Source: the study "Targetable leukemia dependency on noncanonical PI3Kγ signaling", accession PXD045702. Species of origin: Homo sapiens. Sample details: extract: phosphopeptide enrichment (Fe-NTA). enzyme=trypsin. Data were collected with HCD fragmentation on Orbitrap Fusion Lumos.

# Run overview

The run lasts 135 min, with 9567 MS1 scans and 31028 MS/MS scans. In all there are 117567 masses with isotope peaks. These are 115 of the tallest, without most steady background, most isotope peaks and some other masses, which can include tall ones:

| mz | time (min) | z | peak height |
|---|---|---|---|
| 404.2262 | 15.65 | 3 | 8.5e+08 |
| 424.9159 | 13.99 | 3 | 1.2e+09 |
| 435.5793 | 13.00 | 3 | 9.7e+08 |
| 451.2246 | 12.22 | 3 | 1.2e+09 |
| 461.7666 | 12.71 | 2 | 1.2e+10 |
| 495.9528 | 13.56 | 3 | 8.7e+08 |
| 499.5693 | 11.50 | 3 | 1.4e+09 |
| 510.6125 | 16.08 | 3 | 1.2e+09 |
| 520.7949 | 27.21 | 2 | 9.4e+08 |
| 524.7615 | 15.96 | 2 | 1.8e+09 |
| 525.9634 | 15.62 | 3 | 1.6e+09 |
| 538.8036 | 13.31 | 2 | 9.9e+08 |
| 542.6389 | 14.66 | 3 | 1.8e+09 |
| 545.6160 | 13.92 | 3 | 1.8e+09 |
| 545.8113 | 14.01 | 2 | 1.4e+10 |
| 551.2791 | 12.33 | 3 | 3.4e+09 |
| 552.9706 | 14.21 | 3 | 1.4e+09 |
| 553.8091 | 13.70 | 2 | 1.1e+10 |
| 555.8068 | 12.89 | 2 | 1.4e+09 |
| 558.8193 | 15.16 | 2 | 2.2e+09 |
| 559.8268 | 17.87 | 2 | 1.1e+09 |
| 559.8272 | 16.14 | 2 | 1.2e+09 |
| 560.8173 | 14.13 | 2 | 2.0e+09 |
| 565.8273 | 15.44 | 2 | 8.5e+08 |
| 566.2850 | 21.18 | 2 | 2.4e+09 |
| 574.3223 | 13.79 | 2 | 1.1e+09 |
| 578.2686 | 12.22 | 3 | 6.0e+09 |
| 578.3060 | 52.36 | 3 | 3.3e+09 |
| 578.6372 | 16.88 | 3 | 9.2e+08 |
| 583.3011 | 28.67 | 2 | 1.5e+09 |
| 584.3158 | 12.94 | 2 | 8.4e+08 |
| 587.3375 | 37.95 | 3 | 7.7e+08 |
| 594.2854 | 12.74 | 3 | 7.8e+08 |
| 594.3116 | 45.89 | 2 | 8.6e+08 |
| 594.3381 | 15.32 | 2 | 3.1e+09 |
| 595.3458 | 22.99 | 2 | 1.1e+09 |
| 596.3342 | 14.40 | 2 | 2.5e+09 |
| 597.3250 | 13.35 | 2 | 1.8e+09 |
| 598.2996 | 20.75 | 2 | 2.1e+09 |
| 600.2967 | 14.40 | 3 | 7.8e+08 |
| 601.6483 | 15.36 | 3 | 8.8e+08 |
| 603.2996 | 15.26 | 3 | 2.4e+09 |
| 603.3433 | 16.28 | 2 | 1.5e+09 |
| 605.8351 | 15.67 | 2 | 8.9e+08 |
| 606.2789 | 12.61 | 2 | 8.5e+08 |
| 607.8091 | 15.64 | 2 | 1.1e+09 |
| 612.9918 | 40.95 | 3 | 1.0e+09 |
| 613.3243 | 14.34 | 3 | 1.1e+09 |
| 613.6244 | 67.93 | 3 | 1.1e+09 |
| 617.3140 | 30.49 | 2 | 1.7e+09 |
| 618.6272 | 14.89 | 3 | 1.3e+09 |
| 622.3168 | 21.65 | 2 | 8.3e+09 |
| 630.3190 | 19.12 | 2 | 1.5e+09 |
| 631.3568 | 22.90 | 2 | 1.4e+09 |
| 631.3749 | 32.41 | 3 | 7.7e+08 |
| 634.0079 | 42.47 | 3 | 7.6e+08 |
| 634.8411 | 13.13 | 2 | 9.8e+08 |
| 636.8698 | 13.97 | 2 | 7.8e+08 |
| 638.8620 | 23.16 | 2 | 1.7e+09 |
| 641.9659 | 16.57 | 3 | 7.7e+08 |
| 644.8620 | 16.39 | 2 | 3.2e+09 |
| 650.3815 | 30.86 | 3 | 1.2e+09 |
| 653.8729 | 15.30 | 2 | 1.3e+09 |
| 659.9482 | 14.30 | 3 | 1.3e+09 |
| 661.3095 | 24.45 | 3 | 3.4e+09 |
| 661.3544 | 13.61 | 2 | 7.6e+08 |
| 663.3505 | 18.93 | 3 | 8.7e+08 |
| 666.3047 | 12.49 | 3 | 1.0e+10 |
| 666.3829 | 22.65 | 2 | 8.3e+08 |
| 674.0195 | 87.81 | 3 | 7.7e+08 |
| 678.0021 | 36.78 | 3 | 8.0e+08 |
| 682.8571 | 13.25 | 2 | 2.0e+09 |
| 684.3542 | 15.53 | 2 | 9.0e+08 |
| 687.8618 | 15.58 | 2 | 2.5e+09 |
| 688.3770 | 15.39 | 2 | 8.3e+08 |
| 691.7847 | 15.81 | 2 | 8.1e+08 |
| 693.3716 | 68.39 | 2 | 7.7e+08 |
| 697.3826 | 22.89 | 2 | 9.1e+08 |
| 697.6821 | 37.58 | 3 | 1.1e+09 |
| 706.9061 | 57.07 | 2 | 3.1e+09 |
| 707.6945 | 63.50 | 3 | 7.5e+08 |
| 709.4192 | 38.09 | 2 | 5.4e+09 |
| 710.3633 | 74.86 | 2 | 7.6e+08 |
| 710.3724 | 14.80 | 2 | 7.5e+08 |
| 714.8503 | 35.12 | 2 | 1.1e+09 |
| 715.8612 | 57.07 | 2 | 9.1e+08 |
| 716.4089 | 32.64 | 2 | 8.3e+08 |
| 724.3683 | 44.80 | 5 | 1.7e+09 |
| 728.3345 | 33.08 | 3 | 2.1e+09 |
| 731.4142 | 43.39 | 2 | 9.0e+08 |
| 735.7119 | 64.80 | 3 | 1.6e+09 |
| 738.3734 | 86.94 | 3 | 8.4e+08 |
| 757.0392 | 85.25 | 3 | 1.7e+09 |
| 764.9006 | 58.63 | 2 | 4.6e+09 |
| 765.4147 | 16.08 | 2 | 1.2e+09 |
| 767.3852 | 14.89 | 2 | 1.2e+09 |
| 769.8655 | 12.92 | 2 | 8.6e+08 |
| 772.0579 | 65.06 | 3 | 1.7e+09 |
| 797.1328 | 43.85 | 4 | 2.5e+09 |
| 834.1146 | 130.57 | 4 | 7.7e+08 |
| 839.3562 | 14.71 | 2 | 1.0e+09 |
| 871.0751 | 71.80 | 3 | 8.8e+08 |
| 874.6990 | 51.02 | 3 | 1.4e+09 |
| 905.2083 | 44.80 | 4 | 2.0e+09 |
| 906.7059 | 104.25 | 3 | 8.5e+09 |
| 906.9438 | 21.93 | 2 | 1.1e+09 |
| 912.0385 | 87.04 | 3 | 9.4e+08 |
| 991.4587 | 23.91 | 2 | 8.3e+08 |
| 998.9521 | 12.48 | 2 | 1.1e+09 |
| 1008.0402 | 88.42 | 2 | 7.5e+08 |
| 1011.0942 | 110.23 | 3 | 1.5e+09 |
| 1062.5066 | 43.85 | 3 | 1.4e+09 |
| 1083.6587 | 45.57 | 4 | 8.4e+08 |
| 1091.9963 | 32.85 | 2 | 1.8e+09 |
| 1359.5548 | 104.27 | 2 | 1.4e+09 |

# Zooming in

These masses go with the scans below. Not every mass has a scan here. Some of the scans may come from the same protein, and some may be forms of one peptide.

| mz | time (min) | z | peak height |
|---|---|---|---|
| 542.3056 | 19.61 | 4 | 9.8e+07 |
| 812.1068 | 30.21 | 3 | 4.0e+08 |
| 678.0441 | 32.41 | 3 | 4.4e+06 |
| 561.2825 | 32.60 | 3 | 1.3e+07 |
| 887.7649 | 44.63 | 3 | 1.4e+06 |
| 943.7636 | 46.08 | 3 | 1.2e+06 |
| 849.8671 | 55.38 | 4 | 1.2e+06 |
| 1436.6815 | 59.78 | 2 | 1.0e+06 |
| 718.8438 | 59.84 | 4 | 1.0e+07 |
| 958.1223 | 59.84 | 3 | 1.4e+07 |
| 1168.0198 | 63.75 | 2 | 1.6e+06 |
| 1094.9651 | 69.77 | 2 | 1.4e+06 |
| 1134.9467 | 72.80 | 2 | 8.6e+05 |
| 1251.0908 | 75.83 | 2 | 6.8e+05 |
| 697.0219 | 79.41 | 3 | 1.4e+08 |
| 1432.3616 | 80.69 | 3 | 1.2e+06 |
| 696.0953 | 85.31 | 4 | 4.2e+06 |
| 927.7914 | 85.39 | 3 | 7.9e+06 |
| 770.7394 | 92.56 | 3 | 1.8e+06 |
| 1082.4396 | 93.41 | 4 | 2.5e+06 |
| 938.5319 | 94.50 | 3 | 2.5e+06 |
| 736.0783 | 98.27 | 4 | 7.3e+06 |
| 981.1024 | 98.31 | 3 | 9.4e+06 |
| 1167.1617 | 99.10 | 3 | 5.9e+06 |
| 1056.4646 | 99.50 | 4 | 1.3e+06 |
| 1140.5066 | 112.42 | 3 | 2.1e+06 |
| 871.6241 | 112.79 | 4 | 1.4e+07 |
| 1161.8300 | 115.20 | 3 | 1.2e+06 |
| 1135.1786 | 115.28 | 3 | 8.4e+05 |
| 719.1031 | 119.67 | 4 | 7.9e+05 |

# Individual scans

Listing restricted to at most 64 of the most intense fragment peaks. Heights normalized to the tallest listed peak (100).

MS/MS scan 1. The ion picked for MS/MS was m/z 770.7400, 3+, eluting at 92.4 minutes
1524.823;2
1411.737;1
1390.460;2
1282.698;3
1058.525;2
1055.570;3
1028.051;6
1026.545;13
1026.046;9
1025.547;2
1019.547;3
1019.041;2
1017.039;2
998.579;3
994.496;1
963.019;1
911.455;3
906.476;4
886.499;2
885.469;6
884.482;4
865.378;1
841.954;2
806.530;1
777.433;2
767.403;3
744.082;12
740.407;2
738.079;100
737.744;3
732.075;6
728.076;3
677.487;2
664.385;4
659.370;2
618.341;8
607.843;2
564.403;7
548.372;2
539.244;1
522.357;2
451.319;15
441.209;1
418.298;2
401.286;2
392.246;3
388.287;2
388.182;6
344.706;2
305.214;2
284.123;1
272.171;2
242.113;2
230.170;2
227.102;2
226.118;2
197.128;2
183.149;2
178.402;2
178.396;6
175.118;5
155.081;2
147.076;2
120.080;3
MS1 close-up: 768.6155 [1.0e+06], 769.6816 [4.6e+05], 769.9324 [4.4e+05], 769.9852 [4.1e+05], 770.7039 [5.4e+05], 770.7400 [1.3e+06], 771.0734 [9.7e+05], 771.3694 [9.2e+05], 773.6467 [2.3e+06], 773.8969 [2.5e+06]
Putative IDs: {"(tmtpro)-AS(ph)SRLENLGIPEEELLR": 0.80, "(tmtpro)-ASS(ph)RLENLGIPEEELLR": 0.15}
The peaks do not settle the modification site.
Source protein: Protein Dr1 (DR1, Q01658)
Matched peaks (best match): 175.118 (y1+ +R), 401.286 (y3+ +LL), 659.370 (y5+ +EE), 885.469 (y7+ +PE), 1055.570 (y9+ +GI), 1282.698 (y11+ +NL), 1411.737 (y12+ +E), 1524.823 (y13+ +L), 884.482 (y15++ +SR), 344.706 (b4-H3PO4++), 607.843 (b9-H3PO4++), 664.385 (b10-H3PO4++), 777.433 (b12-H3PO4++), 841.954 (b13-H3PO4++), 906.476 (b14-H3PO4++), 963.019 (b15-H3PO4++), 738.079 (p-H3PO4+++), 227.102 (internal PE), 305.214 (cleaved tag)

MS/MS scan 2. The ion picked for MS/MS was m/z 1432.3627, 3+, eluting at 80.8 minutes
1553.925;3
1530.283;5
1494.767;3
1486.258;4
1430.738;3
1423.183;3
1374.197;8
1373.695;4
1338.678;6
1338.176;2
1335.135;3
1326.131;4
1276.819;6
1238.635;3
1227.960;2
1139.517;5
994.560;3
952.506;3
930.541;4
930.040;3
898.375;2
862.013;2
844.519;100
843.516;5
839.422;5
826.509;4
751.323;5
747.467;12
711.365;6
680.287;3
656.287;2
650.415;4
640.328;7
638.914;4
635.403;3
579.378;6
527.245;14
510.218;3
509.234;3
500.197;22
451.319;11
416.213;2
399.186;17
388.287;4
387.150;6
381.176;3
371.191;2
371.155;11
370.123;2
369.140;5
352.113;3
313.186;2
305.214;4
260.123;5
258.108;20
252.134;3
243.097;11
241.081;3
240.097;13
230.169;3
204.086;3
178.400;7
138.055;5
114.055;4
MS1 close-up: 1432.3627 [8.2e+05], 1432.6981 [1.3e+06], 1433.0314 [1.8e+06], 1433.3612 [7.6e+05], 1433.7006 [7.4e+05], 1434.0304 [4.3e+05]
Putative IDs: {"(ac)-AEQEPTAEQLAQIAAENEEDEHS(ph)VNYK(tmtpro)PPAQK(tmtpro)": 0.99}
Source protein: Rho GDP-dissociation inhibitor 1 (ARHGDIA, P52565)
Matched peaks: 451.319 (y1+ +K(tmtpro)), 579.378 (y2+ +Q), 650.415 (y3+ +A), 747.467 (y4+ +P), 844.519 (y5+ +P), 1276.819 (y6+ +K(tmtpro)), 638.914 (y6++), 1553.925 (y8+ +NY), 114.055 (b1+ +(ac)-A), 243.097 (b2+ +E), 371.155 (b3+ +Q), 500.197 (b4+ +E), 898.375 (b8+), 1139.517 (b10+ +QL), 930.040 (y11-H3PO4++), 994.560 (y12-H3PO4++), 1338.176 (y18-H3PO4++), 1373.695 (y19-H3PO4++), 680.287 (b6-H2O+), 751.323 (b7-H2O+), 240.097 (internal EQ-H2O), 258.108 (internal EQ), 313.186 (internal QLA), 369.140 (internal EQE-H2O), 371.191 (internal EQL), 387.150 (internal EQE), 399.186 (internal EPTA), 527.245 (internal PTAEQ), 640.328 (internal PTAEQL), 305.214 (cleaved tag), 930.541 (y11-H3PO4++ isotope), 1338.678 (y18-H3PO4++ isotope), 1374.197 (y19-H3PO4++ isotope)

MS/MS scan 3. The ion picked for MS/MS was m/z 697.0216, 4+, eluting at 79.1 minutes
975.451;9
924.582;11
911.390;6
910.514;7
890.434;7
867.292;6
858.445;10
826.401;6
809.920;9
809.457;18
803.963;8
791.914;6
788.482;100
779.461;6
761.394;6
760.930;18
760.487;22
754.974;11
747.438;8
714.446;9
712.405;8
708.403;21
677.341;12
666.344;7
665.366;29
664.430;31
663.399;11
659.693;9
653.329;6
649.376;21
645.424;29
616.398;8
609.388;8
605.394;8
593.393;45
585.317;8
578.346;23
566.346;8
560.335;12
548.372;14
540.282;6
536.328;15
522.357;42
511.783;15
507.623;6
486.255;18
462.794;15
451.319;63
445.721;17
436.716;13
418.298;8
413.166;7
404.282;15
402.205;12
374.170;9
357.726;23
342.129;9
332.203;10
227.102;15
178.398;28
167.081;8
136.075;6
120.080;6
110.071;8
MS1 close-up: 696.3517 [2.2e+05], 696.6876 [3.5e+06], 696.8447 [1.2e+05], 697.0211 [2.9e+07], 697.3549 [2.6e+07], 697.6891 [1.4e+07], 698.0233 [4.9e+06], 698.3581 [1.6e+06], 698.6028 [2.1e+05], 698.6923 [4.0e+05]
Putative IDs: unassigned

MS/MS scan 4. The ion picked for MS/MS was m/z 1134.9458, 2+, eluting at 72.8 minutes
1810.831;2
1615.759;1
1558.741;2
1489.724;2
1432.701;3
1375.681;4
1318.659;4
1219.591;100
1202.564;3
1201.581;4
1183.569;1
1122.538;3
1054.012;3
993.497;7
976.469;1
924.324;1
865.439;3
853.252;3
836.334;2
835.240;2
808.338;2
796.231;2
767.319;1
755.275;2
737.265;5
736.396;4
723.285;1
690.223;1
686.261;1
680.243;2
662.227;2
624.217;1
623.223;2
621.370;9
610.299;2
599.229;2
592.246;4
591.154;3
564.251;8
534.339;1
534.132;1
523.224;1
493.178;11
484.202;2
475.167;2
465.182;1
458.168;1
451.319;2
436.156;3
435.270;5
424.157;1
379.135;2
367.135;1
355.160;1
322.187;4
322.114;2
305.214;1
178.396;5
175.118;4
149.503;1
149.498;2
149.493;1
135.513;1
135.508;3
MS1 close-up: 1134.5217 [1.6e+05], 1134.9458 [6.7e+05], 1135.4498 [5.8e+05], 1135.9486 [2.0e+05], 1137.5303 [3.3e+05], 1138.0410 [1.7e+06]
Putative IDs: {"(ac)-AMSS(ph)GGS(ph)GGGVPEQEDSVLFR": 0.50, "(ac)-AMS(ph)SGGS(ph)GGGVPEQEDSVLFR": 0.50}
The peaks do not settle the modification site.
Source protein: Survival motor neuron protein (SMN1, Q16637)
Matched peaks (best match): 175.118 (y1+ +R), 322.187 (y2+ +F), 435.270 (y3+ +L), 534.339 (y4+ +V), 621.370 (y5+ +S), 736.396 (y6+ +D), 865.439 (y7+ +E), 993.497 (y8+ +Q), 1122.538 (y9+ +E), 1219.591 (y10+ +P), 610.299 (y10++), 1318.659 (y11+ +V), 1375.681 (y12+ +G), 1432.701 (y13+ +G), 1489.724 (y14+ +G), 976.469 (y8-NH3+), 1201.581 (y10-H2O+), 1202.564 (y10-NH3+), 1558.741 (y15-H3PO4+), 1615.759 (y16-H3PO4+), 458.168 (b5-H3PO4+), 796.231 (b9-H3PO4+), 853.252 (b10-H3PO4+), 355.160 (internal PEQ), 484.202 (internal PEQE), 599.229 (internal PEQED), 686.261 (internal PEQEDS)

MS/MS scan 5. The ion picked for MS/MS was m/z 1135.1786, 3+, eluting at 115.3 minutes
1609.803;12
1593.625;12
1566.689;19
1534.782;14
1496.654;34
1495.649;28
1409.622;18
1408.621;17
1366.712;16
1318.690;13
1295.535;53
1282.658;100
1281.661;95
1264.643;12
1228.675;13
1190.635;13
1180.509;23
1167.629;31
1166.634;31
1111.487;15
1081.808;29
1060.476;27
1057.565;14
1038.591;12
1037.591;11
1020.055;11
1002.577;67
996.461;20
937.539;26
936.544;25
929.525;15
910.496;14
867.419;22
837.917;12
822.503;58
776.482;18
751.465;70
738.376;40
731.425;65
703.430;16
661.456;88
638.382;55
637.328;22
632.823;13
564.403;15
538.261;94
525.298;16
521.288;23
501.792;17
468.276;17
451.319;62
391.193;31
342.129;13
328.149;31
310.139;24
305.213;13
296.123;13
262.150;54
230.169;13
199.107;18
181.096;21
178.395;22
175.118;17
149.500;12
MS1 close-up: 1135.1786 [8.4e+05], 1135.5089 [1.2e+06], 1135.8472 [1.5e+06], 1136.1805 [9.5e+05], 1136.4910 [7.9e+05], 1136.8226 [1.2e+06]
Putative IDs: {"(tmtpro)-YGLLANTEDPTEMASLDS(ph)DEETVFESR": 0.99}
Source protein: Protein FAM174C (FAM174C, Q9BVV8)
Matched peaks: 175.118 (y1+ +R), 262.150 (y2+ +S), 391.193 (y3+ +E), 538.261 (y4+ +F), 637.328 (y5+ +V), 738.376 (y6+ +T), 867.419 (y7+ +E), 996.461 (y8+ +E), 1111.487 (y9+ +D), 1593.625 (y13+), 468.276 (b1+ +(tmtpro)-Y), 525.298 (b2+ +G), 638.382 (b3+ +L), 751.465 (b4+ +L), 822.503 (b5+ +A), 936.544 (b6+ +N), 1037.591 (b7+ +T), 1166.634 (b8+ +E), 1281.661 (b9+ +D), 1180.509 (y10-H3PO4+), 1295.535 (y11-H3PO4+), 1408.621 (y12-H3PO4+), 1495.649 (y13-H3PO4+), 1566.689 (y14-H3PO4+), 1264.643 (b9-NH3+), 181.096 (internal PT-H2O), 199.107 (internal PT), 310.139 (internal PTE-H2O), 328.149 (internal PTE), 342.129 (internal EDP), 305.213 (cleaved tag), 937.539 (b6+ isotope), 1038.591 (b7+ isotope), 1167.629 (b8+ isotope), 1282.658 (b9+ isotope), 1409.622 (y12-H3PO4+ isotope), 1496.654 (y13-H3PO4+ isotope)

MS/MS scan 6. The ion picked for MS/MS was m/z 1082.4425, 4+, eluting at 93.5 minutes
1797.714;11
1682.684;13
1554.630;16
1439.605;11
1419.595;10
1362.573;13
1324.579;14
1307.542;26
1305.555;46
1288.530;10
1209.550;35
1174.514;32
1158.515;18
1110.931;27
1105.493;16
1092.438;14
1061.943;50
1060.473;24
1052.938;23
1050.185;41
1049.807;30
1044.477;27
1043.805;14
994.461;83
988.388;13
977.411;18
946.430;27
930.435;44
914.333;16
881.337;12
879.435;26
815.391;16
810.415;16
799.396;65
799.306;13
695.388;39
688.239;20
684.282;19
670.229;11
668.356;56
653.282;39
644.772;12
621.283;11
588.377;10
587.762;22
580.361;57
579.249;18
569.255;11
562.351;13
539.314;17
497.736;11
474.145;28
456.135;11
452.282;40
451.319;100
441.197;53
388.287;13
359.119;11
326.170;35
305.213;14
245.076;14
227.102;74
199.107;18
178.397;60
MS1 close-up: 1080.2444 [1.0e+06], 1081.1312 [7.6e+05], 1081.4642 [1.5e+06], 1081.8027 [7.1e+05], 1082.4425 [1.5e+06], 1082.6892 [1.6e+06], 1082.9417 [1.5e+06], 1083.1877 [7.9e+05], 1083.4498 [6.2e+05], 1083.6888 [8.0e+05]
Putative IDs: no reliable match

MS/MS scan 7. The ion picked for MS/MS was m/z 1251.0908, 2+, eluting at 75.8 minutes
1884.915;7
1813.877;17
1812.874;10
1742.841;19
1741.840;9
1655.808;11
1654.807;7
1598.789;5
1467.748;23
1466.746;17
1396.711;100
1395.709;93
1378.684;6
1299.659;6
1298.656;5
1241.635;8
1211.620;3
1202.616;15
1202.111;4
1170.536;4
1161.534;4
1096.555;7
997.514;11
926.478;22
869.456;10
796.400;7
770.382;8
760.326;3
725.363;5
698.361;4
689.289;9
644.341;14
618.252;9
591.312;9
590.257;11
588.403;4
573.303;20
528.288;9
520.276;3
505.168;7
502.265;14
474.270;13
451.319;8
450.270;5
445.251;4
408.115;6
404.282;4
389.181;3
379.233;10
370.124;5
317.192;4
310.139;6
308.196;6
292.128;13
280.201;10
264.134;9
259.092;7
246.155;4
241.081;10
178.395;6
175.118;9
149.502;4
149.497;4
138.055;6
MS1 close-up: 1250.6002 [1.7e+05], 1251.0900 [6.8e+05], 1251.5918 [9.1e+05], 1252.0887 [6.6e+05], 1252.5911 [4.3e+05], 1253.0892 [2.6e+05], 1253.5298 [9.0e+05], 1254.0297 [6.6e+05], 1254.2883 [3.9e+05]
Putative IDs: {"(ac)-ST(ph)PPLAASGMAPGPFAGPQAQQAAR": 0.85, "(ac)-S(ph)TPPLAASGMAPGPFAGPQAQQAAR": 0.10}
The peaks do not settle the modification site.
Source protein: Mediator of RNA polymerase II transcription subunit 30 (MED30, Q96HR3)
Matched peaks (best match): 175.118 (y1+ +R), 246.155 (y2+ +A), 317.192 (y3+ +A), 445.251 (y4+ +Q), 573.303 (y5+ +Q), 644.341 (y6+ +A), 869.456 (y8+ +PQ), 926.478 (y9+ +G), 997.514 (y10+ +A), 1241.635 (y12+ +PF), 1298.656 (y13+ +G), 1395.709 (y14+ +P), 698.361 (y14++), 1466.746 (y15+ +A), 1654.807 (y17+ +GM), 1741.840 (y18+ +S), 1812.874 (y19+ +A), 408.115 (b3+ +(ac)-ST(ph)P), 505.168 (b4+ +P), 618.252 (b5+ +L), 689.289 (b6+ +A), 760.326 (b7+ +A), 1378.684 (y14-NH3+), 725.363 (y15-NH3++), 310.139 (b3-H3PO4+), 520.276 (b5-H3PO4+), 591.312 (b6-H3PO4+), 590.257 (a5+), 308.196 (internal PPL), 379.233 (internal PPLA), 450.270 (internal PPLAA), 1299.659 (y13+ isotope), 1396.711 (y14+ isotope), 1467.748 (y15+ isotope), 1655.808 (y17+ isotope), 1742.841 (y18+ isotope), 1813.877 (y19+ isotope)

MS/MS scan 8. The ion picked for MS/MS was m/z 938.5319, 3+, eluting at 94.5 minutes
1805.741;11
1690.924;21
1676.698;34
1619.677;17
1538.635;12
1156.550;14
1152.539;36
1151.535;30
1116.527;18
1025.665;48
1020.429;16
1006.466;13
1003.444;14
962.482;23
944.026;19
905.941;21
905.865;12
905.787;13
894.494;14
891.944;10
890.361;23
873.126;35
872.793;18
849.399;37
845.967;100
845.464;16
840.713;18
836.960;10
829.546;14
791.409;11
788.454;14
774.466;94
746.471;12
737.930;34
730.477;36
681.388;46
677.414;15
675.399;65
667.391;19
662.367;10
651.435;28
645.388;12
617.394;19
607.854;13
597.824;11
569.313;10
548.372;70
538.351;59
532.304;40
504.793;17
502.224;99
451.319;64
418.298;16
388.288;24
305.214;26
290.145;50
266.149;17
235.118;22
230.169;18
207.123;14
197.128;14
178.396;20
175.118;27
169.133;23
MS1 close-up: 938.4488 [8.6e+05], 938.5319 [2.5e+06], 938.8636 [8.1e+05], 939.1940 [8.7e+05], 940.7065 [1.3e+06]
Putative IDs: {"(tmtpro)-K(tmtpro)YEQGFITDPVVLS(ph)PK(tmtpro)": 0.99}
Source protein: Inosine-5'-monophosphate dehydrogenase 2 (IMPDH2, P12268)
Matched peaks: 451.319 (y1+ +K(tmtpro)), 548.372 (y2+ +P), 607.854 (b5++), 681.388 (b6++ +F), 737.930 (b7++ +I), 788.454 (b8++ +T), 1690.924 (b9+ +D), 845.967 (b9++), 894.494 (b10++ +P), 944.026 (b11++ +V), 617.394 (y3-H3PO4+), 730.477 (y4-H3PO4+), 829.546 (y5-H3PO4+), 504.793 (y6-H2O++), 1025.665 (y7-H3PO4+), 836.960 (b9-H2O++), 905.865 (p-H3PO4+++), 305.214 (cleaved tag)

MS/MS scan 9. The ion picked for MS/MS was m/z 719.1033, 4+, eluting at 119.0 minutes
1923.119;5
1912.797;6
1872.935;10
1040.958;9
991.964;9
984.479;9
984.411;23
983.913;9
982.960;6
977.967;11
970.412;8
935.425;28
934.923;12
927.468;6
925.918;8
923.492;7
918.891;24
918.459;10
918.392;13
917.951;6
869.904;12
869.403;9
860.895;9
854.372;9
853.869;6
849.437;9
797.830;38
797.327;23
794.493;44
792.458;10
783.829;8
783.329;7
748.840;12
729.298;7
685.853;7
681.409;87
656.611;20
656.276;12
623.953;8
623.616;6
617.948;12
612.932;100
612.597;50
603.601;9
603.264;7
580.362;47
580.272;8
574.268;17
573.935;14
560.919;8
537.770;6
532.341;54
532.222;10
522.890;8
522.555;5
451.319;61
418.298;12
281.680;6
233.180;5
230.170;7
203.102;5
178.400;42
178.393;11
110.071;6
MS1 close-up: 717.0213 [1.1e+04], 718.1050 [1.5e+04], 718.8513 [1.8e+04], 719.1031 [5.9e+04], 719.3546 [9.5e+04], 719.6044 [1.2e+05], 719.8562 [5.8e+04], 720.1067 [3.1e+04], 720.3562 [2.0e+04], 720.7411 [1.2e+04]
Putative IDs: not identified

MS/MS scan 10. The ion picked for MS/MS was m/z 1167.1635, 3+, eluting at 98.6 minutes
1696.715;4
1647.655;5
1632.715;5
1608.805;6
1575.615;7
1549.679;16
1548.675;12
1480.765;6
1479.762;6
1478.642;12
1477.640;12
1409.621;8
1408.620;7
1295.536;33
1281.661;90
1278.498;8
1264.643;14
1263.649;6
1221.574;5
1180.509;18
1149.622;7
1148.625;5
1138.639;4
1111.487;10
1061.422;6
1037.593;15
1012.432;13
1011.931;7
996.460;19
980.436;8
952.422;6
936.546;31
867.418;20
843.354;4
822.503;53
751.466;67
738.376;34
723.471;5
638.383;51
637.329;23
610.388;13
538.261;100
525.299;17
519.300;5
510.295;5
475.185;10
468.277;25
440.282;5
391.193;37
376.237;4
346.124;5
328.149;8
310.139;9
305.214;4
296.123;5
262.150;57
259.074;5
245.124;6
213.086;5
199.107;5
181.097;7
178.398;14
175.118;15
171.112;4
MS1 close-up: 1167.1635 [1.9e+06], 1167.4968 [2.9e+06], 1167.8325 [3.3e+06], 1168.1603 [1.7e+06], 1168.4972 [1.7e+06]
Compared with scan 5, the neutral mass is about 95.95 Da heavier. Shared peaks include scan 5's y2+, y3+, y4+, y5+, y6+, y7+, y8+ and y9+.
Putative IDs: {"(tmtpro)-YGLLANTEDPTEM(ox)AS(ph)LDS(ph)DEETVFESR": 0.99}
Source protein: Protein FAM174C (FAM174C, Q9BVV8)
Matched peaks: 175.118 (y1+ +R), 262.150 (y2+ +S), 391.193 (y3+ +E), 538.261 (y4+ +F), 637.329 (y5+ +V), 738.376 (y6+ +T), 867.418 (y7+ +E), 996.460 (y8+ +E), 1111.487 (y9+ +D), 468.277 (b1+ +(tmtpro)-Y), 525.299 (b2+ +G), 638.383 (b3+ +L), 751.466 (b4+ +L), 822.503 (b5+ +A), 936.546 (b6+ +N), 1037.593 (b7+ +T), 1281.661 (b9+ +ED), 1479.762 (b11+ +PT), 1608.805 (b12+ +E), 245.124 (y2-NH3+), 1180.509 (y10-H3PO4+), 1295.536 (y11-H3PO4+), 1408.620 (y12-H3PO4+), 1575.615 (y13-H3PO4+), 1148.625 (b8-H2O+), 1263.649 (b9-H2O+), 1264.643 (b9-NH3+), 440.282 (a1+), 610.388 (a3+), 723.471 (a4+), 171.112 (internal GL), 181.097 (internal PT-H2O), 199.107 (internal PT), 213.086 (internal DP), 310.139 (internal PTE-H2O), 328.149 (internal PTE), 346.124 (internal TED), 475.185 (internal PTEM(ox)), 305.214 (cleaved tag), 1149.622 (b8-H2O+ isotope), 1409.621 (y12-H3PO4+ isotope), 1480.765 (b11+ isotope)

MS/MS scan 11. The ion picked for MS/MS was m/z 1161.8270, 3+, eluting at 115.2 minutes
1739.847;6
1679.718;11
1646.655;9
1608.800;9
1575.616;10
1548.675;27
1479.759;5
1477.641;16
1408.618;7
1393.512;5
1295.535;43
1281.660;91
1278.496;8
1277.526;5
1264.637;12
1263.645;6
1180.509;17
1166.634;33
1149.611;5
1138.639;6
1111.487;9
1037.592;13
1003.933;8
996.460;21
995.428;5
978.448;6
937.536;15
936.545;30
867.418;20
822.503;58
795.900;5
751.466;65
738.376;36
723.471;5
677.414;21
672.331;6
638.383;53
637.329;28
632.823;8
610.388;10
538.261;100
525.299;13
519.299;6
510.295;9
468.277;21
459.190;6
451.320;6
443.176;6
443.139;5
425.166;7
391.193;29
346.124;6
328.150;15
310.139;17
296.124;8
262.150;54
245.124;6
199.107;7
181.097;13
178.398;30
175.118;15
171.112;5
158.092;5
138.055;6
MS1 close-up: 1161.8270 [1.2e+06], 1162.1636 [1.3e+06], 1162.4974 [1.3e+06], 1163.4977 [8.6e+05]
Against scan 5, this peptide measures about 79.95 Da heavier. Shared peaks include scan 5's y2+, y3+, y4+, y5+, y6+, y7+, y8+ and y9+.
Putative IDs: {"(tmtpro)-YGLLANTEDPTEMAS(ph)LDS(ph)DEETVFESR": 0.99}
Source protein: Protein FAM174C (FAM174C, Q9BVV8)
Matched peaks: 175.118 (y1+ +R), 262.150 (y2+ +S), 391.193 (y3+ +E), 538.261 (y4+ +F), 637.329 (y5+ +V), 738.376 (y6+ +T), 867.418 (y7+ +E), 996.460 (y8+ +E), 1111.487 (y9+ +D), 1278.496 (y10+ +S(ph)), 1393.512 (y11+ +D), 468.277 (b1+ +(tmtpro)-Y), 525.299 (b2+ +G), 638.383 (b3+ +L), 751.466 (b4+ +L), 822.503 (b5+ +A), 936.545 (b6+ +N), 1037.592 (b7+ +T), 1166.634 (b8+ +E), 1281.660 (b9+ +D), 1479.759 (b11+ +PT), 1608.800 (b12+ +E), 1739.847 (b13+ +M), 158.092 (y1-NH3+), 245.124 (y2-NH3+), 978.448 (y8-H2O+), 1180.509 (y10-H3PO4+), 1295.535 (y11-H3PO4+), 1408.618 (y12-H3PO4+), 1575.616 (y13-H3PO4+), 1646.655 (y14-H3PO4+), 1149.611 (b8-NH3+), 1263.645 (b9-H2O+), 1264.637 (b9-NH3+), 610.388 (a3+), 723.471 (a4+), 1138.639 (a8+), 171.112 (internal GL), 181.097 (internal PT-H2O), 199.107 (internal PT), 310.139 (internal PTE-H2O), 328.150 (internal PTE), 346.124 (internal TED), 443.176 (internal TEDP), 459.190 (internal PTEM)

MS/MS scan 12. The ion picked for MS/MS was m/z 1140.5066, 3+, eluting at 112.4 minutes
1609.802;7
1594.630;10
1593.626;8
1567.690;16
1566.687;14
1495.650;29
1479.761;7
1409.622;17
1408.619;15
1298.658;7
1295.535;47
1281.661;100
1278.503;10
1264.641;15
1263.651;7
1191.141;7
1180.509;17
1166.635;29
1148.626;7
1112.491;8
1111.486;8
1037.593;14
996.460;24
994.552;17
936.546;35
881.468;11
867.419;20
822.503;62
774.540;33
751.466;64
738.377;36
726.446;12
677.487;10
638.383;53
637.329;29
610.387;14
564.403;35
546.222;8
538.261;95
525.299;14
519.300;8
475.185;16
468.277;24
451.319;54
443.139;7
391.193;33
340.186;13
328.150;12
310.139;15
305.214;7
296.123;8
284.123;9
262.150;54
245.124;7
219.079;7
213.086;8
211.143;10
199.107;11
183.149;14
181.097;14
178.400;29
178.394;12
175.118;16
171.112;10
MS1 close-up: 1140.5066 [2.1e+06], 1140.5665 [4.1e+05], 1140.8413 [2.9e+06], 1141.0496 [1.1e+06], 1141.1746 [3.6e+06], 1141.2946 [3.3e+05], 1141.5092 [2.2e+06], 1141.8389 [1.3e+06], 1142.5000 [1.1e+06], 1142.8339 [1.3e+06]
Against scan 10, this peptide measures about 79.97 Da lighter. Recurring here: scan 10's y2+, y3+, y4+, y5+, y6+, y7+, y8+ and y9+.
Putative IDs: {"(tmtpro)-YGLLANTEDPTEM(ox)ASLDS(ph)DEETVFESR": 0.99}
Source protein: Protein FAM174C (FAM174C, Q9BVV8)
Matched peaks: 175.118 (y1+ +R), 262.150 (y2+ +S), 391.193 (y3+ +E), 538.261 (y4+ +F), 637.329 (y5+ +V), 738.377 (y6+ +T), 867.419 (y7+ +E), 996.460 (y8+ +E), 1111.486 (y9+ +D), 1593.626 (y13+), 468.277 (b1+ +(tmtpro)-Y), 525.299 (b2+ +G), 638.383 (b3+ +L), 751.466 (b4+ +L), 822.503 (b5+ +A), 936.546 (b6+ +N), 1037.593 (b7+ +T), 1166.635 (b8+ +E), 1281.661 (b9+ +D), 1479.761 (b11+ +PT), 245.124 (y2-NH3+), 1180.509 (y10-H3PO4+), 1295.535 (y11-H3PO4+), 1408.619 (y12-H3PO4+), 1495.650 (y13-H3PO4+), 1566.687 (y14-H3PO4+), 1148.626 (b8-H2O+), 1263.651 (b9-H2O+), 1264.641 (b9-NH3+), 610.387 (a3+), 171.112 (internal GL), 181.097 (internal PT-H2O), 199.107 (internal PT), 213.086 (internal DP), 219.079 (internal M(ox)A), 310.139 (internal PTE-H2O), 328.150 (internal PTE), 475.185 (internal PTEM(ox)), 546.222 (internal PTEM(ox)A), 305.214 (cleaved tag), 1112.491 (y9+ isotope), 1409.622 (y12-H3PO4+ isotope), 1567.690 (y14-H3PO4+ isotope), 1594.630 (y13+ isotope)

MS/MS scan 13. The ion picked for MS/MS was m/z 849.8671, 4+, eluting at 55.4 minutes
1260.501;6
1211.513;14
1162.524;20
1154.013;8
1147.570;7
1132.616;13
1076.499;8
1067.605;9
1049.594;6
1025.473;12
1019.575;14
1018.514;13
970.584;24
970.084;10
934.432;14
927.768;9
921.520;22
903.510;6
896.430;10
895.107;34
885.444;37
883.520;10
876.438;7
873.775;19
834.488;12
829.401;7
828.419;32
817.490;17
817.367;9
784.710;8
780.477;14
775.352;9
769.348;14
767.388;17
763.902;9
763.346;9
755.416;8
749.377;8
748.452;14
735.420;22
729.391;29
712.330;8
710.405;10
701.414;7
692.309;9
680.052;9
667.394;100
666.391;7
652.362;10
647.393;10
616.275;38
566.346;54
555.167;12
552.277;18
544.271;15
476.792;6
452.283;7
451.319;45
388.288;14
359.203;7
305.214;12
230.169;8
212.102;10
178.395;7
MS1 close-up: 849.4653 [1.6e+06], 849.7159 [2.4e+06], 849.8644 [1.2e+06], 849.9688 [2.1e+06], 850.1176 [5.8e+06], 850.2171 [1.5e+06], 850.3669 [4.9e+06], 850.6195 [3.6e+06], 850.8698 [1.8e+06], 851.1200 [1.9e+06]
Putative IDs: unidentified

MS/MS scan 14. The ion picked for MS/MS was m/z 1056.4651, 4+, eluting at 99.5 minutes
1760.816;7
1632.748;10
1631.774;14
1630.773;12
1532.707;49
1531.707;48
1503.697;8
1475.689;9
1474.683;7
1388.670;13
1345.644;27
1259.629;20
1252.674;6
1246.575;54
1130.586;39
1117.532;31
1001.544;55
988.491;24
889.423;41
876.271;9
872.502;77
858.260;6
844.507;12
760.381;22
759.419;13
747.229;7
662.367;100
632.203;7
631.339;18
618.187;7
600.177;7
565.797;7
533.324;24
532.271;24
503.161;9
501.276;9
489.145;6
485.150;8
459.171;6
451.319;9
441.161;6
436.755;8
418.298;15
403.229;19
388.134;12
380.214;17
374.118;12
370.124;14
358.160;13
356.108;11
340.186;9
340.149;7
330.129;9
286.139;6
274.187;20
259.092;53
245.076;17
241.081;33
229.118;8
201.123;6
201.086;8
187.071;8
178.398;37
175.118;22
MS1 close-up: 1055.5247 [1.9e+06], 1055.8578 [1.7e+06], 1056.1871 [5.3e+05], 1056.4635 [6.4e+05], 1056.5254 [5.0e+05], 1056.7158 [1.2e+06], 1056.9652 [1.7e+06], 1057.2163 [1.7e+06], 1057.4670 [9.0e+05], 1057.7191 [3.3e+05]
Putative IDs: {"(tmtpro)-IDEPIEEEEDEDEEEEAEEVGEVEEVEEVEEVR": 0.99}
Source protein: DBIRD complex subunit ZNF326 (ZNF326, Q5BKZ1)
Matched peaks: 175.118 (y1+ +R), 274.187 (y2+ +V), 403.229 (y3+ +E), 532.271 (y4+ +E), 631.339 (y5+ +V), 760.381 (y6+ +E), 889.423 (y7+ +E), 988.491 (y8+ +V), 1117.532 (y9+ +E), 1246.575 (y10+ +E), 1345.644 (y11+ +V), 1474.683 (y12+ +E), 1531.707 (y13+ +G), 1630.773 (y14+ +V), 418.298 (b1+ +(tmtpro)-I), 533.324 (b2+ +D), 662.367 (b3+ +E), 759.419 (b4+ +P), 872.502 (b5+ +I), 1001.544 (b6+ +E), 1130.586 (b7+ +E), 1259.629 (b8+ +E), 1388.670 (b9+ +E), 1503.697 (b10+ +D), 1632.748 (b11+ +E), 844.507 (a5+), 187.071 (internal GE), 201.086 (internal EA), 201.123 (internal EV-CO), 229.118 (internal EV), 241.081 (internal EE-H2O), 245.076 (internal DE), 259.092 (internal EE), 286.139 (internal EVG), 330.129 (internal EEA), 340.149 (internal EEV-H2O), 340.186 (internal EPI), 356.108 (internal EED-H2O), 358.160 (internal EEV), 370.124 (internal EEE-H2O), 374.118 (internal EED), 388.134 (internal EEE), 459.171 (internal EEEA), 489.145 (internal EDED), 503.161 (internal EEED), 1475.689 (y12+ isotope), 1532.707 (y13+ isotope), 1631.774 (y14+ isotope)

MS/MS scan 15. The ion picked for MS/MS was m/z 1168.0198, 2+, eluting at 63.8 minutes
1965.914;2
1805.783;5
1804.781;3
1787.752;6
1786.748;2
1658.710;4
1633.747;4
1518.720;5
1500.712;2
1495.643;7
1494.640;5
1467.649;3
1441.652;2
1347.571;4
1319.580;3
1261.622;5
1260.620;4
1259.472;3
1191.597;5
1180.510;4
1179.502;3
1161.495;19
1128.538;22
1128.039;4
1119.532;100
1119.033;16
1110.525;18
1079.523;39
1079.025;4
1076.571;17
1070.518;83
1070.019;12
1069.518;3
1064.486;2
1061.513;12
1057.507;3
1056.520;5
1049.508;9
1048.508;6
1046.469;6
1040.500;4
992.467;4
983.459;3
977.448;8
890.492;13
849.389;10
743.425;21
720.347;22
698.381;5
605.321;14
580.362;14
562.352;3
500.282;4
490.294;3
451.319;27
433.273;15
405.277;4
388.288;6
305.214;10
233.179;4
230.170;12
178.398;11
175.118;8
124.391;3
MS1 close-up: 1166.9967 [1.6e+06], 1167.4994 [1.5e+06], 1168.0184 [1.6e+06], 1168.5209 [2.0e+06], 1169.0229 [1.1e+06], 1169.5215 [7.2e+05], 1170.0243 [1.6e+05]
Putative IDs: {"(tmtpro)-QGDDEQS(ph)DWFYEK(tmtpro)": 0.99}
Source protein: G patch domain-containing protein 2 (GPATCH2, Q9NW75)
Matched peaks: 451.319 (y1+ +K(tmtpro)), 580.362 (y2+ +E), 743.425 (y3+ +Y), 890.492 (y4+ +F), 1076.571 (y5+ +W), 1191.597 (y6+ +D), 433.273 (b1+ +(tmtpro)-Q), 490.294 (b2+ +G), 605.321 (b3+ +D), 720.347 (b4+ +D), 849.389 (b5+ +E), 977.448 (b6+ +Q), 1259.472 (b8+ +S(ph)D), 562.352 (y2-H2O+), 1260.620 (y7-H3PO4+), 1804.781 (y12-H3PO4+), 1046.469 (b7-H3PO4+), 1161.495 (b8-H3PO4+), 1347.571 (b9-H3PO4+), 1494.640 (b10-H3PO4+), 1786.748 (b12-H3PO4+), 405.277 (a1+), 1119.033 (p-H3PO4++), 305.214 (cleaved tag), 1261.622 (y7-H3PO4+ isotope), 1495.643 (b10-H3PO4+ isotope), 1805.783 (y12-H3PO4+ isotope)

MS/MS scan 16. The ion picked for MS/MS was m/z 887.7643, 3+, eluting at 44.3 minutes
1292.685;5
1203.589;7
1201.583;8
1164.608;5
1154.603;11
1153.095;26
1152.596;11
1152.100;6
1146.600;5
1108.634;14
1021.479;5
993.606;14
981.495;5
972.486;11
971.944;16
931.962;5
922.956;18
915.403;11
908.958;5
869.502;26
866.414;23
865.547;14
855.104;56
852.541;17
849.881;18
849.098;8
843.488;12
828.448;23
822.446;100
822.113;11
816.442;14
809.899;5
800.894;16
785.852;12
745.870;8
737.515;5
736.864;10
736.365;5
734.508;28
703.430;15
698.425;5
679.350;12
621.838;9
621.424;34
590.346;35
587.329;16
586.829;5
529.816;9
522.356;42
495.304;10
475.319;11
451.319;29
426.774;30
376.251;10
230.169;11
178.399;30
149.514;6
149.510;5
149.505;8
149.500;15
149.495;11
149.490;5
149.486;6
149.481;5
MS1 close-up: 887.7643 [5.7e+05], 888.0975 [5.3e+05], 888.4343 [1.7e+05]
Putative IDs: {"(tmtpro)-K(tmtpro)DHS(ph)DS(ph)DDQMLVAK(tmtpro)": 0.99}
Source protein: G patch domain-containing protein 2 (GPATCH2, Q9NW75)
Matched peaks: 451.319 (y1+ +K(tmtpro)), 522.356 (y2+ +A), 621.424 (y3+ +V), 734.508 (y4+ +L), 865.547 (y5+ +M), 993.606 (y6+ +Q), 1108.634 (y7+ +D), 737.515 (b1+ +(tmtpro)-K(tmtpro)), 852.541 (b2+ +D), 426.774 (b2++), 495.304 (b3++ +H), 1292.685 (y9-H3PO4+), 529.816 (b4-H3PO4++), 587.329 (b5-H3PO4++), 785.852 (b8-H3PO4++), 849.881 (b9-H3PO4++), 915.403 (b10-H3PO4++), 971.944 (b11-H3PO4++), 1021.479 (b12-H3PO4++), 855.104 (p-H3PO4+++)

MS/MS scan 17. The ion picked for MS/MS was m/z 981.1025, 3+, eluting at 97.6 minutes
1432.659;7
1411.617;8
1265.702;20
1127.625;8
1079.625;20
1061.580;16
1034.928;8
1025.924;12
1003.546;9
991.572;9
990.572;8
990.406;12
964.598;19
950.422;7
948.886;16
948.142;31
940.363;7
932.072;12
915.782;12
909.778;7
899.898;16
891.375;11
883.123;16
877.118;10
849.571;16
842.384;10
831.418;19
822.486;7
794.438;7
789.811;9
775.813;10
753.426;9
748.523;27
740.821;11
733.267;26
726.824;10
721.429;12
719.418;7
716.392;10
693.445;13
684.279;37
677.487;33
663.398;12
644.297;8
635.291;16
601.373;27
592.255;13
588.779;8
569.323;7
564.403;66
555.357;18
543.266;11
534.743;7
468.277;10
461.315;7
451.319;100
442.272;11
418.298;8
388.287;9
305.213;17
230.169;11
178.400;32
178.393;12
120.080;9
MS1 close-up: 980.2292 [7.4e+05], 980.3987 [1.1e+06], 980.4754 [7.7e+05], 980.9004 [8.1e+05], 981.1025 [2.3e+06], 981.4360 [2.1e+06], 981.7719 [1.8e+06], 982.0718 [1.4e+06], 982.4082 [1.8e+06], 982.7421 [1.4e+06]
Putative IDs: {"(tmtpro)-RGT(ph)GQS(ph)DDS(ph)DIWDDTALIK(tmtpro)": 0.95}
Source protein: Survival motor neuron protein (SMN1, Q16637)
Matched peaks: 451.319 (y1+ +K(tmtpro)), 564.403 (y2+ +I), 677.487 (y3+ +L), 748.523 (y4+ +A), 849.571 (y5+ +T), 964.598 (y6+ +D), 1079.625 (y7+ +D), 1265.702 (y8+ +W), 461.315 (b1+ +(tmtpro)-R), 601.373 (b3-H3PO4+), 534.743 (b7-H3PO4++), 592.255 (b8-H3PO4++), 733.267 (b10-H3PO4++), 789.811 (b11-H3PO4++), 940.363 (b13-H3PO4++), 305.213 (cleaved tag)

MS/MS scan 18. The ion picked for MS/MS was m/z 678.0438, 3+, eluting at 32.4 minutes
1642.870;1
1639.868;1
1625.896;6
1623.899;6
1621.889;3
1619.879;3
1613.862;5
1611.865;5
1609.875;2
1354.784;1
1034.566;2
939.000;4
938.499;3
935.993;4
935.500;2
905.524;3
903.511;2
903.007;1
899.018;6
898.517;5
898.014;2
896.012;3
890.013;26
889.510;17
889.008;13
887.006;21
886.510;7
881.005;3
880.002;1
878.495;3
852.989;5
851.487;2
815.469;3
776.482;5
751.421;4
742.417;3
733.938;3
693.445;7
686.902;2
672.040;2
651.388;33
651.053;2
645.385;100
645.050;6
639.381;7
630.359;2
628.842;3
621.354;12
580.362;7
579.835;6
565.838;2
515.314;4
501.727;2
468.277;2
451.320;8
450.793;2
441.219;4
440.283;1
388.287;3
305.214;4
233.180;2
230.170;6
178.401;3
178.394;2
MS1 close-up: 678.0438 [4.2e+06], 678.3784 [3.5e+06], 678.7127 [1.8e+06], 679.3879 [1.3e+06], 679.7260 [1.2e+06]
Putative IDs: {"(tmtpro)-YK(tmtpro)EET(ph)IEK(tmtpro)": 0.99}
Source protein: Large ribosomal subunit protein uL24 (RPL26, P61254)
Matched peaks: 451.320 (y1+ +K(tmtpro)), 580.362 (y2+ +E), 693.445 (y3+ +I), 468.277 (b1+ +(tmtpro)-Y), 450.793 (b2++ +K(tmtpro)), 515.314 (b3++ +E), 579.835 (b4++ +E), 776.482 (y4-H3PO4+), 905.524 (y5-H3PO4+), 1034.566 (y6-H3PO4+), 733.938 (y7-H3PO4++), 621.354 (b5-H3PO4++), 1354.784 (b6-H3PO4+), 742.417 (b7-H3PO4++), 440.283 (a1+), 645.385 (p-H3PO4+++), 672.040 (p-H2O+++), 305.214 (cleaved tag)

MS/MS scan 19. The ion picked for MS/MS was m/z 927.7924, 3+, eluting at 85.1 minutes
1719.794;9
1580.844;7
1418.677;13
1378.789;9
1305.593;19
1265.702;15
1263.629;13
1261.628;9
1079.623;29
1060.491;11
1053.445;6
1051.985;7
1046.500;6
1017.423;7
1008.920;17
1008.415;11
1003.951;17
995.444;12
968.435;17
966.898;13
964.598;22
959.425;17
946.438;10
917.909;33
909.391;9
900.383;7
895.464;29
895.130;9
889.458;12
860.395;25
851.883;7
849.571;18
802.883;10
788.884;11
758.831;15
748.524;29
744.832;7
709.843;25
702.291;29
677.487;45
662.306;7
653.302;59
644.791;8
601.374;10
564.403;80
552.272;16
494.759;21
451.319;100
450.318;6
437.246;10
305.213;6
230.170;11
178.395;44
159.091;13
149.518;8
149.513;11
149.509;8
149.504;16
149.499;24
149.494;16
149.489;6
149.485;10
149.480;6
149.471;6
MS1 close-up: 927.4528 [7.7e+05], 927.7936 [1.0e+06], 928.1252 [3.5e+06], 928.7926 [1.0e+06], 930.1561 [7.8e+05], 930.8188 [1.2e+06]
Relative to scan 17, this peptide measures about 159.93 Da lighter. Shared peaks include scan 17's y1+, y2+, y3+, y4+, y5+, y6+, y7+ and y8+.
Putative IDs: {"(tmtpro)-RGTGQS(ph)DDSDIWDDTALIK(tmtpro)": 0.85, "(tmtpro)-RGT(ph)GQSDDSDIWDDTALIK(tmtpro)": 0.10}
The peaks do not settle the modification site.
Source protein: Survival motor neuron protein (SMN1, Q16637)
Matched peaks (best match): 451.319 (y1+ +K(tmtpro)), 564.403 (y2+ +I), 677.487 (y3+ +L), 748.524 (y4+ +A), 849.571 (y5+ +T), 964.598 (y6+ +D), 1079.623 (y7+ +D), 1265.702 (y8+ +W), 1378.789 (y9+ +I), 1580.844 (y11+ +SD), 702.291 (b10++), 758.831 (b11++ +I), 909.391 (b13++ +WD), 966.898 (b14++ +D), 1017.423 (b15++ +T), 601.374 (b3-H2O+), 437.246 (b6-H3PO4++), 494.759 (b7-H3PO4++), 552.272 (b8-H3PO4++), 1305.593 (b10-H3PO4+), 653.302 (b10-H3PO4++), 1418.677 (b11-H3PO4+), 709.843 (b11-H3PO4++), 802.883 (b12-H3PO4++), 1719.794 (b13-H3PO4+), 860.395 (b13-H3PO4++), 900.383 (b13-H2O++), 917.909 (b14-H3PO4++), 968.435 (b15-H3PO4++), 1008.415 (b15-H2O++), 1003.951 (b16-H3PO4++), 1060.491 (b17-H3PO4++), 895.130 (p-H3PO4+++), 159.091 (imm(W)), 305.213 (cleaved tag), 1008.920 (b15-H2O++ isotope)

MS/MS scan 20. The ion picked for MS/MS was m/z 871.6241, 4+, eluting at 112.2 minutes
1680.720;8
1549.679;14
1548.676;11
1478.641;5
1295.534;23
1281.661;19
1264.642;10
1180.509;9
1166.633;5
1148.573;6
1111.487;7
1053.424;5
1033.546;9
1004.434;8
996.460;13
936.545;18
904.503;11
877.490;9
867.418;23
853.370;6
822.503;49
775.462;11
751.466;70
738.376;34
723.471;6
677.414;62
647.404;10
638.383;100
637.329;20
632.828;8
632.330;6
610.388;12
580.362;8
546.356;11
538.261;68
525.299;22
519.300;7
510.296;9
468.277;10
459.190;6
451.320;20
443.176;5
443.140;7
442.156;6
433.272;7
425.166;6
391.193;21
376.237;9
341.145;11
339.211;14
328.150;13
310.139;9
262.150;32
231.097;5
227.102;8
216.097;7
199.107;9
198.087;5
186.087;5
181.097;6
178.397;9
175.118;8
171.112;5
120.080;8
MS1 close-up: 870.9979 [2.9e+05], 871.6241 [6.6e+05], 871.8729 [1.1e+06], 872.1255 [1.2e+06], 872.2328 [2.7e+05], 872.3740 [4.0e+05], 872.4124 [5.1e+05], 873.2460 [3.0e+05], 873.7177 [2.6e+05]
The same neutral mass as scan 11, at another charge, but 3 min earlier. Shared peaks include that scan's y2+, y3+, y4+, y5+, y6+, y7+, y8+ and y9+.
Putative IDs: {"(tmtpro)-YGLLANTEDPTEMAS(ph)LDS(ph)DEETVFESR": 0.75, "(tmtpro)-YGLLANTEDPT(ph)EMASLDS(ph)DEETVFESR": 0.25}
The peaks do not settle the modification site.
Source protein: Protein FAM174C (FAM174C, Q9BVV8)
Matched peaks (best match): 175.118 (y1+ +R), 262.150 (y2+ +S), 391.193 (y3+ +E), 538.261 (y4+ +F), 637.329 (y5+ +V), 738.376 (y6+ +T), 867.418 (y7+ +E), 996.460 (y8+ +E), 1111.487 (y9+ +D), 468.277 (b1+ +(tmtpro)-Y), 525.299 (b2+ +G), 638.383 (b3+ +L), 751.466 (b4+ +L), 822.503 (b5+ +A), 936.545 (b6+ +N), 1166.633 (b8+ +TE), 1281.661 (b9+ +D), 1180.509 (y10-H3PO4+), 1295.534 (y11-H3PO4+), 1264.642 (b9-NH3+), 610.388 (a3+), 723.471 (a4+), 171.112 (internal GL), 181.097 (internal PT-H2O), 186.087 (internal AN), 198.087 (internal NT-H2O), 199.107 (internal PT), 216.097 (internal NT), 231.097 (internal TE), 310.139 (internal PTE-H2O), 328.150 (internal PTE), 443.176 (internal TEDP), 459.190 (internal PTEM), 120.080 (imm(F))

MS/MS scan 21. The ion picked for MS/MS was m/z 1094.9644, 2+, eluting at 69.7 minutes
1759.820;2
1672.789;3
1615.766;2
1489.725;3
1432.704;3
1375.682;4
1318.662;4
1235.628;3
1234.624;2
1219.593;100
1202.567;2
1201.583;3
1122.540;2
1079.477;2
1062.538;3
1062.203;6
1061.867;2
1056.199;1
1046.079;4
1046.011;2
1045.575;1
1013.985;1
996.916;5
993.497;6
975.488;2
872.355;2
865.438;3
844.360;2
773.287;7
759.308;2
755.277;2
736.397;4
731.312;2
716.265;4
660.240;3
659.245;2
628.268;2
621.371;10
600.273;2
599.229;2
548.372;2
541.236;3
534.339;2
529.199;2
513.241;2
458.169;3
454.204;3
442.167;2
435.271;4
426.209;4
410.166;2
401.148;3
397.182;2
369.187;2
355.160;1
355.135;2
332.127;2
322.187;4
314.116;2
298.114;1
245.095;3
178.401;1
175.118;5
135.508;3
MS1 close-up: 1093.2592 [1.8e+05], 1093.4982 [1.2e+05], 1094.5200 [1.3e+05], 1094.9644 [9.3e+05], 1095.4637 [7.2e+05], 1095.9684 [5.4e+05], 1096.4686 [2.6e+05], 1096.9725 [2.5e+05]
Putative IDs: {"(ac)-AMSSGGS(ph)GGGVPEQEDSVLFR": 0.70, "(ac)-AMSS(ph)GGSGGGVPEQEDSVLFR": 0.25}
The peaks do not settle the modification site.
Source protein: Survival motor neuron protein (SMN1, Q16637)
Matched peaks (best match): 175.118 (y1+ +R), 322.187 (y2+ +F), 435.271 (y3+ +L), 534.339 (y4+ +V), 621.371 (y5+ +S), 736.397 (y6+ +D), 865.438 (y7+ +E), 993.497 (y8+ +Q), 1122.540 (y9+ +E), 1219.593 (y10+ +P), 1318.662 (y11+ +V), 1375.682 (y12+ +G), 1432.704 (y13+ +G), 1489.725 (y14+ +G), 245.095 (b2+ +(ac)-AM), 332.127 (b3+ +S), 975.488 (y8-H2O+), 1201.583 (y10-H2O+), 1202.567 (y10-NH3+), 1615.766 (y16-H3PO4+), 1672.789 (y17-H3PO4+), 1759.820 (y18-H3PO4+), 314.116 (b3-H2O+), 401.148 (b4-H2O+), 458.169 (b5-H2O+), 659.245 (b8-H3PO4+), 716.265 (b9-H3PO4+), 773.287 (b10-H3PO4+), 872.355 (b11-H3PO4+), 355.160 (internal PEQ), 599.229 (internal PEQED)

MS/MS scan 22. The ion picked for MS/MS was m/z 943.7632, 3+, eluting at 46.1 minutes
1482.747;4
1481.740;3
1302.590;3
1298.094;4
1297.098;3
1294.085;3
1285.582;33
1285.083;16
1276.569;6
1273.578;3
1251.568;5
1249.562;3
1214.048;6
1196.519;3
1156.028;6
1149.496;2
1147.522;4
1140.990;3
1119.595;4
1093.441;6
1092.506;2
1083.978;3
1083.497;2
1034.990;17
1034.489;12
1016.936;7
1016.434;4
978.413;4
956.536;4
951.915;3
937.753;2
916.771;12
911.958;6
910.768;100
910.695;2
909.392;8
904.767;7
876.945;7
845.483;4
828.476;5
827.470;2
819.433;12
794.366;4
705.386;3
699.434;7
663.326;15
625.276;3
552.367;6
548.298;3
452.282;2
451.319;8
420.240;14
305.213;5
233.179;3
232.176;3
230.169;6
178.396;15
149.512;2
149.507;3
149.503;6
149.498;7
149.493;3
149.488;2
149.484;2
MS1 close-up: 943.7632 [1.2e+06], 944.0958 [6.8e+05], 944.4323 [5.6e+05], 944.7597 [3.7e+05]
Putative IDs: {"(tmtpro)-DQDMDS(ph)DRAYQYQEFTK(tmtpro) selected as M+1": 0.99}
Source protein: G patch domain-containing protein 2 (GPATCH2, Q9NW75)
Matched peaks: 451.319 (y1+ +K(tmtpro)), 552.367 (y2+ +T), 699.434 (y3+ +F), 828.476 (y4+ +E), 956.536 (y5+ +Q), 1119.595 (y6+ +Y), 819.433 (y10++), 876.945 (y11++ +D), 1140.990 (y15++), 420.240 (b1+ +(tmtpro)-D), 548.298 (b2+ +Q), 663.326 (b3+ +D), 794.366 (b4+ +M), 909.392 (b5+ +D), 1034.489 (y14-H3PO4++), 1156.028 (y16-H3PO4++), 978.413 (b6-H3PO4+), 1093.441 (b7-H3PO4+), 625.276 (b8-H3PO4++), 951.915 (b13-H3PO4++), 1016.434 (b14-H3PO4++), 910.768 (p-H3PO4+++), 937.753 (p-NH3+++), 305.213 (cleaved tag), 1016.936 (b14-H3PO4++ isotope), 1034.990 (y14-H3PO4++ isotope)

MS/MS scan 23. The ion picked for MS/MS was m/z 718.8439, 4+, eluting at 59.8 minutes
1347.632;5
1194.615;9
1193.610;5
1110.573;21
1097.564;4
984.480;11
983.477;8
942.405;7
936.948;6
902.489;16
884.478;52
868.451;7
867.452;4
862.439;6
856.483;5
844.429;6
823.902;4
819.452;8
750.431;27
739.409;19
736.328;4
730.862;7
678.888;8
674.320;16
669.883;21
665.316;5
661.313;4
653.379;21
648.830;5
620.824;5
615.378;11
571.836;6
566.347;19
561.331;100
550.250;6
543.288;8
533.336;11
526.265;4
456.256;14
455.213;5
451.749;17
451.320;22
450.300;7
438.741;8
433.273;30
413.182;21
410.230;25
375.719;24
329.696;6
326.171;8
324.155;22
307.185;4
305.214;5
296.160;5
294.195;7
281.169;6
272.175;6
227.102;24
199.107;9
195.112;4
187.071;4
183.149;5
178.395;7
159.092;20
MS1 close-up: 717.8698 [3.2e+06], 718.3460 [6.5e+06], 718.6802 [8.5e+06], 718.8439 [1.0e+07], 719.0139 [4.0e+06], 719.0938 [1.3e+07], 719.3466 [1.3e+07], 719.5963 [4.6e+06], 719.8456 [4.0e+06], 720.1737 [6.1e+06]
Putative IDs: {"(tmtpro)-QQPPEPEWIGDGESTS(ph)PSDK(tmtpro)": 0.98}
Source protein: ATP-binding cassette sub-family F member 1 (ABCF1, Q8NE71)
Matched peaks: 451.320 (y1+ +K(tmtpro)), 566.347 (y2+ +D), 653.379 (y3+ +S), 750.431 (y4+ +P), 375.719 (y4++), 433.273 (b1+ +(tmtpro)-Q), 561.331 (b2+ +Q), 884.478 (b5+ +PPE), 1110.573 (b7+ +PE), 819.452 (y5-H3PO4+), 410.230 (y5-H3PO4++), 867.452 (b5-NH3+), 533.336 (a2+), 856.483 (a5+), 187.071 (internal GE), 195.112 (internal PP), 199.107 (internal PE-CO), 227.102 (internal PE), 324.155 (internal PPE), 413.182 (internal PEW), 526.265 (internal PEWI), 550.250 (internal PPEPE), 736.328 (internal PPEPEW), 159.092 (imm(W)), 305.214 (cleaved tag)

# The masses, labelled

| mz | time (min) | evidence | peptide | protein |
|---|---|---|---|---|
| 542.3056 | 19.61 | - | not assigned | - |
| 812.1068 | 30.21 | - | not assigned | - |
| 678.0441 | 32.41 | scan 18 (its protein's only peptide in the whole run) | (tmtpro)-YK(tmtpro)EET(ph)IEK(tmtpro) | RPL26 (rests on one peptide) |
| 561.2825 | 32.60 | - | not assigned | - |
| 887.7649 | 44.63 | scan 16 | (tmtpro)-K(tmtpro)DHS(ph)DS(ph)DDQMLVAK(tmtpro) | GPATCH2 |
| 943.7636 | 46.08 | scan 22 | (tmtpro)-DQDMDS(ph)DRAYQYQEFTK(tmtpro) selected as M+1 | GPATCH2 |
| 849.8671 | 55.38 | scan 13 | not assigned | - |
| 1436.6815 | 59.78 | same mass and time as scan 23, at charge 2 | (tmtpro)-QQPPEPEWIGDGESTS(ph)PSDK(tmtpro) | ABCF1 |
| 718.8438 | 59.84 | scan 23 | (tmtpro)-QQPPEPEWIGDGESTS(ph)PSDK(tmtpro) | ABCF1 |
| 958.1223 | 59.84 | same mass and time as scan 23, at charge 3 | (tmtpro)-QQPPEPEWIGDGESTS(ph)PSDK(tmtpro) | ABCF1 |
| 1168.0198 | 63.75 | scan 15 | (tmtpro)-QGDDEQS(ph)DWFYEK(tmtpro) | GPATCH2 |
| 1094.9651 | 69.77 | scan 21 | (ac)-AMSSGGS(ph)GGGVPEQEDSVLFR (site uncertain) | SMN1 |
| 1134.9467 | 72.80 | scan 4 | (ac)-AMSS(ph)GGS(ph)GGGVPEQEDSVLFR (site uncertain) | SMN1 |
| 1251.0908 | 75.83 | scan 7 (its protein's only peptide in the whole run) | (ac)-ST(ph)PPLAASGMAPGPFAGPQAQQAAR (site uncertain) | MED30 (rests on one peptide) |
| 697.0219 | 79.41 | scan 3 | not assigned | - |
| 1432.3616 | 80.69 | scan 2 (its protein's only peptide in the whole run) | (ac)-AEQEPTAEQLAQIAAENEEDEHS(ph)VNYK(tmtpro)PPAQK(tmtpro) | ARHGDIA (rests on one peptide) |
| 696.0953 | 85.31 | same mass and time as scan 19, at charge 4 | (tmtpro)-RGTGQS(ph)DDSDIWDDTALIK(tmtpro) (site uncertain) | SMN1 |
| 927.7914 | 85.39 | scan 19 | (tmtpro)-RGTGQS(ph)DDSDIWDDTALIK(tmtpro) (site uncertain) | SMN1 |
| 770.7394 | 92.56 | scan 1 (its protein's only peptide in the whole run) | (tmtpro)-AS(ph)SRLENLGIPEEELLR (site uncertain) | DR1 (rests on one peptide) |
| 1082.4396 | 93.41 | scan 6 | not assigned | - |
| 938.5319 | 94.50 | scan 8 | (tmtpro)-K(tmtpro)YEQGFITDPVVLS(ph)PK(tmtpro) | IMPDH2 |
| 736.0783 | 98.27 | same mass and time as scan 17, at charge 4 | (tmtpro)-RGT(ph)GQS(ph)DDS(ph)DIWDDTALIK(tmtpro) | SMN1 |
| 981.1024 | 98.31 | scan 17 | (tmtpro)-RGT(ph)GQS(ph)DDS(ph)DIWDDTALIK(tmtpro) | SMN1 |
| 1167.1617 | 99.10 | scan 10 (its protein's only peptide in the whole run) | (tmtpro)-YGLLANTEDPTEM(ox)AS(ph)LDS(ph)DEETVFESR | FAM174C (rests on one peptide) |
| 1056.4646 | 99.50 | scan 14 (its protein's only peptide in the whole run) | (tmtpro)-IDEPIEEEEDEDEEEEAEEVGEVEEVEEVEEVR | ZNF326 (rests on one peptide) |
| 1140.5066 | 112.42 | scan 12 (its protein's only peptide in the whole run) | (tmtpro)-YGLLANTEDPTEM(ox)ASLDS(ph)DEETVFESR | FAM174C (rests on one peptide) |
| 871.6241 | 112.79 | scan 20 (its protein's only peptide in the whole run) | (tmtpro)-YGLLANTEDPTEMAS(ph)LDS(ph)DEETVFESR (site uncertain) | FAM174C (rests on one peptide) |
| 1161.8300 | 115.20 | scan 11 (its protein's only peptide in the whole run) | (tmtpro)-YGLLANTEDPTEMAS(ph)LDS(ph)DEETVFESR | FAM174C (rests on one peptide) |
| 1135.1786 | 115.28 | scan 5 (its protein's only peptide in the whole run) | (tmtpro)-YGLLANTEDPTEMASLDS(ph)DEETVFESR | FAM174C (rests on one peptide) |
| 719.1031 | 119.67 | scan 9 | not assigned | - |

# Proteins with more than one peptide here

- Scans 4, 17, 19 and 21: 2 peptides of Survival motor neuron protein (SMN1, Q16637). These scans cover residues 2-41 of its 294 residues.
- Scans 15, 16 and 22: 3 peptides of G patch domain-containing protein 2 (GPATCH2, Q9NW75). These scans cover residues 112-125, 190-206 and 278-290 of its 528 residues.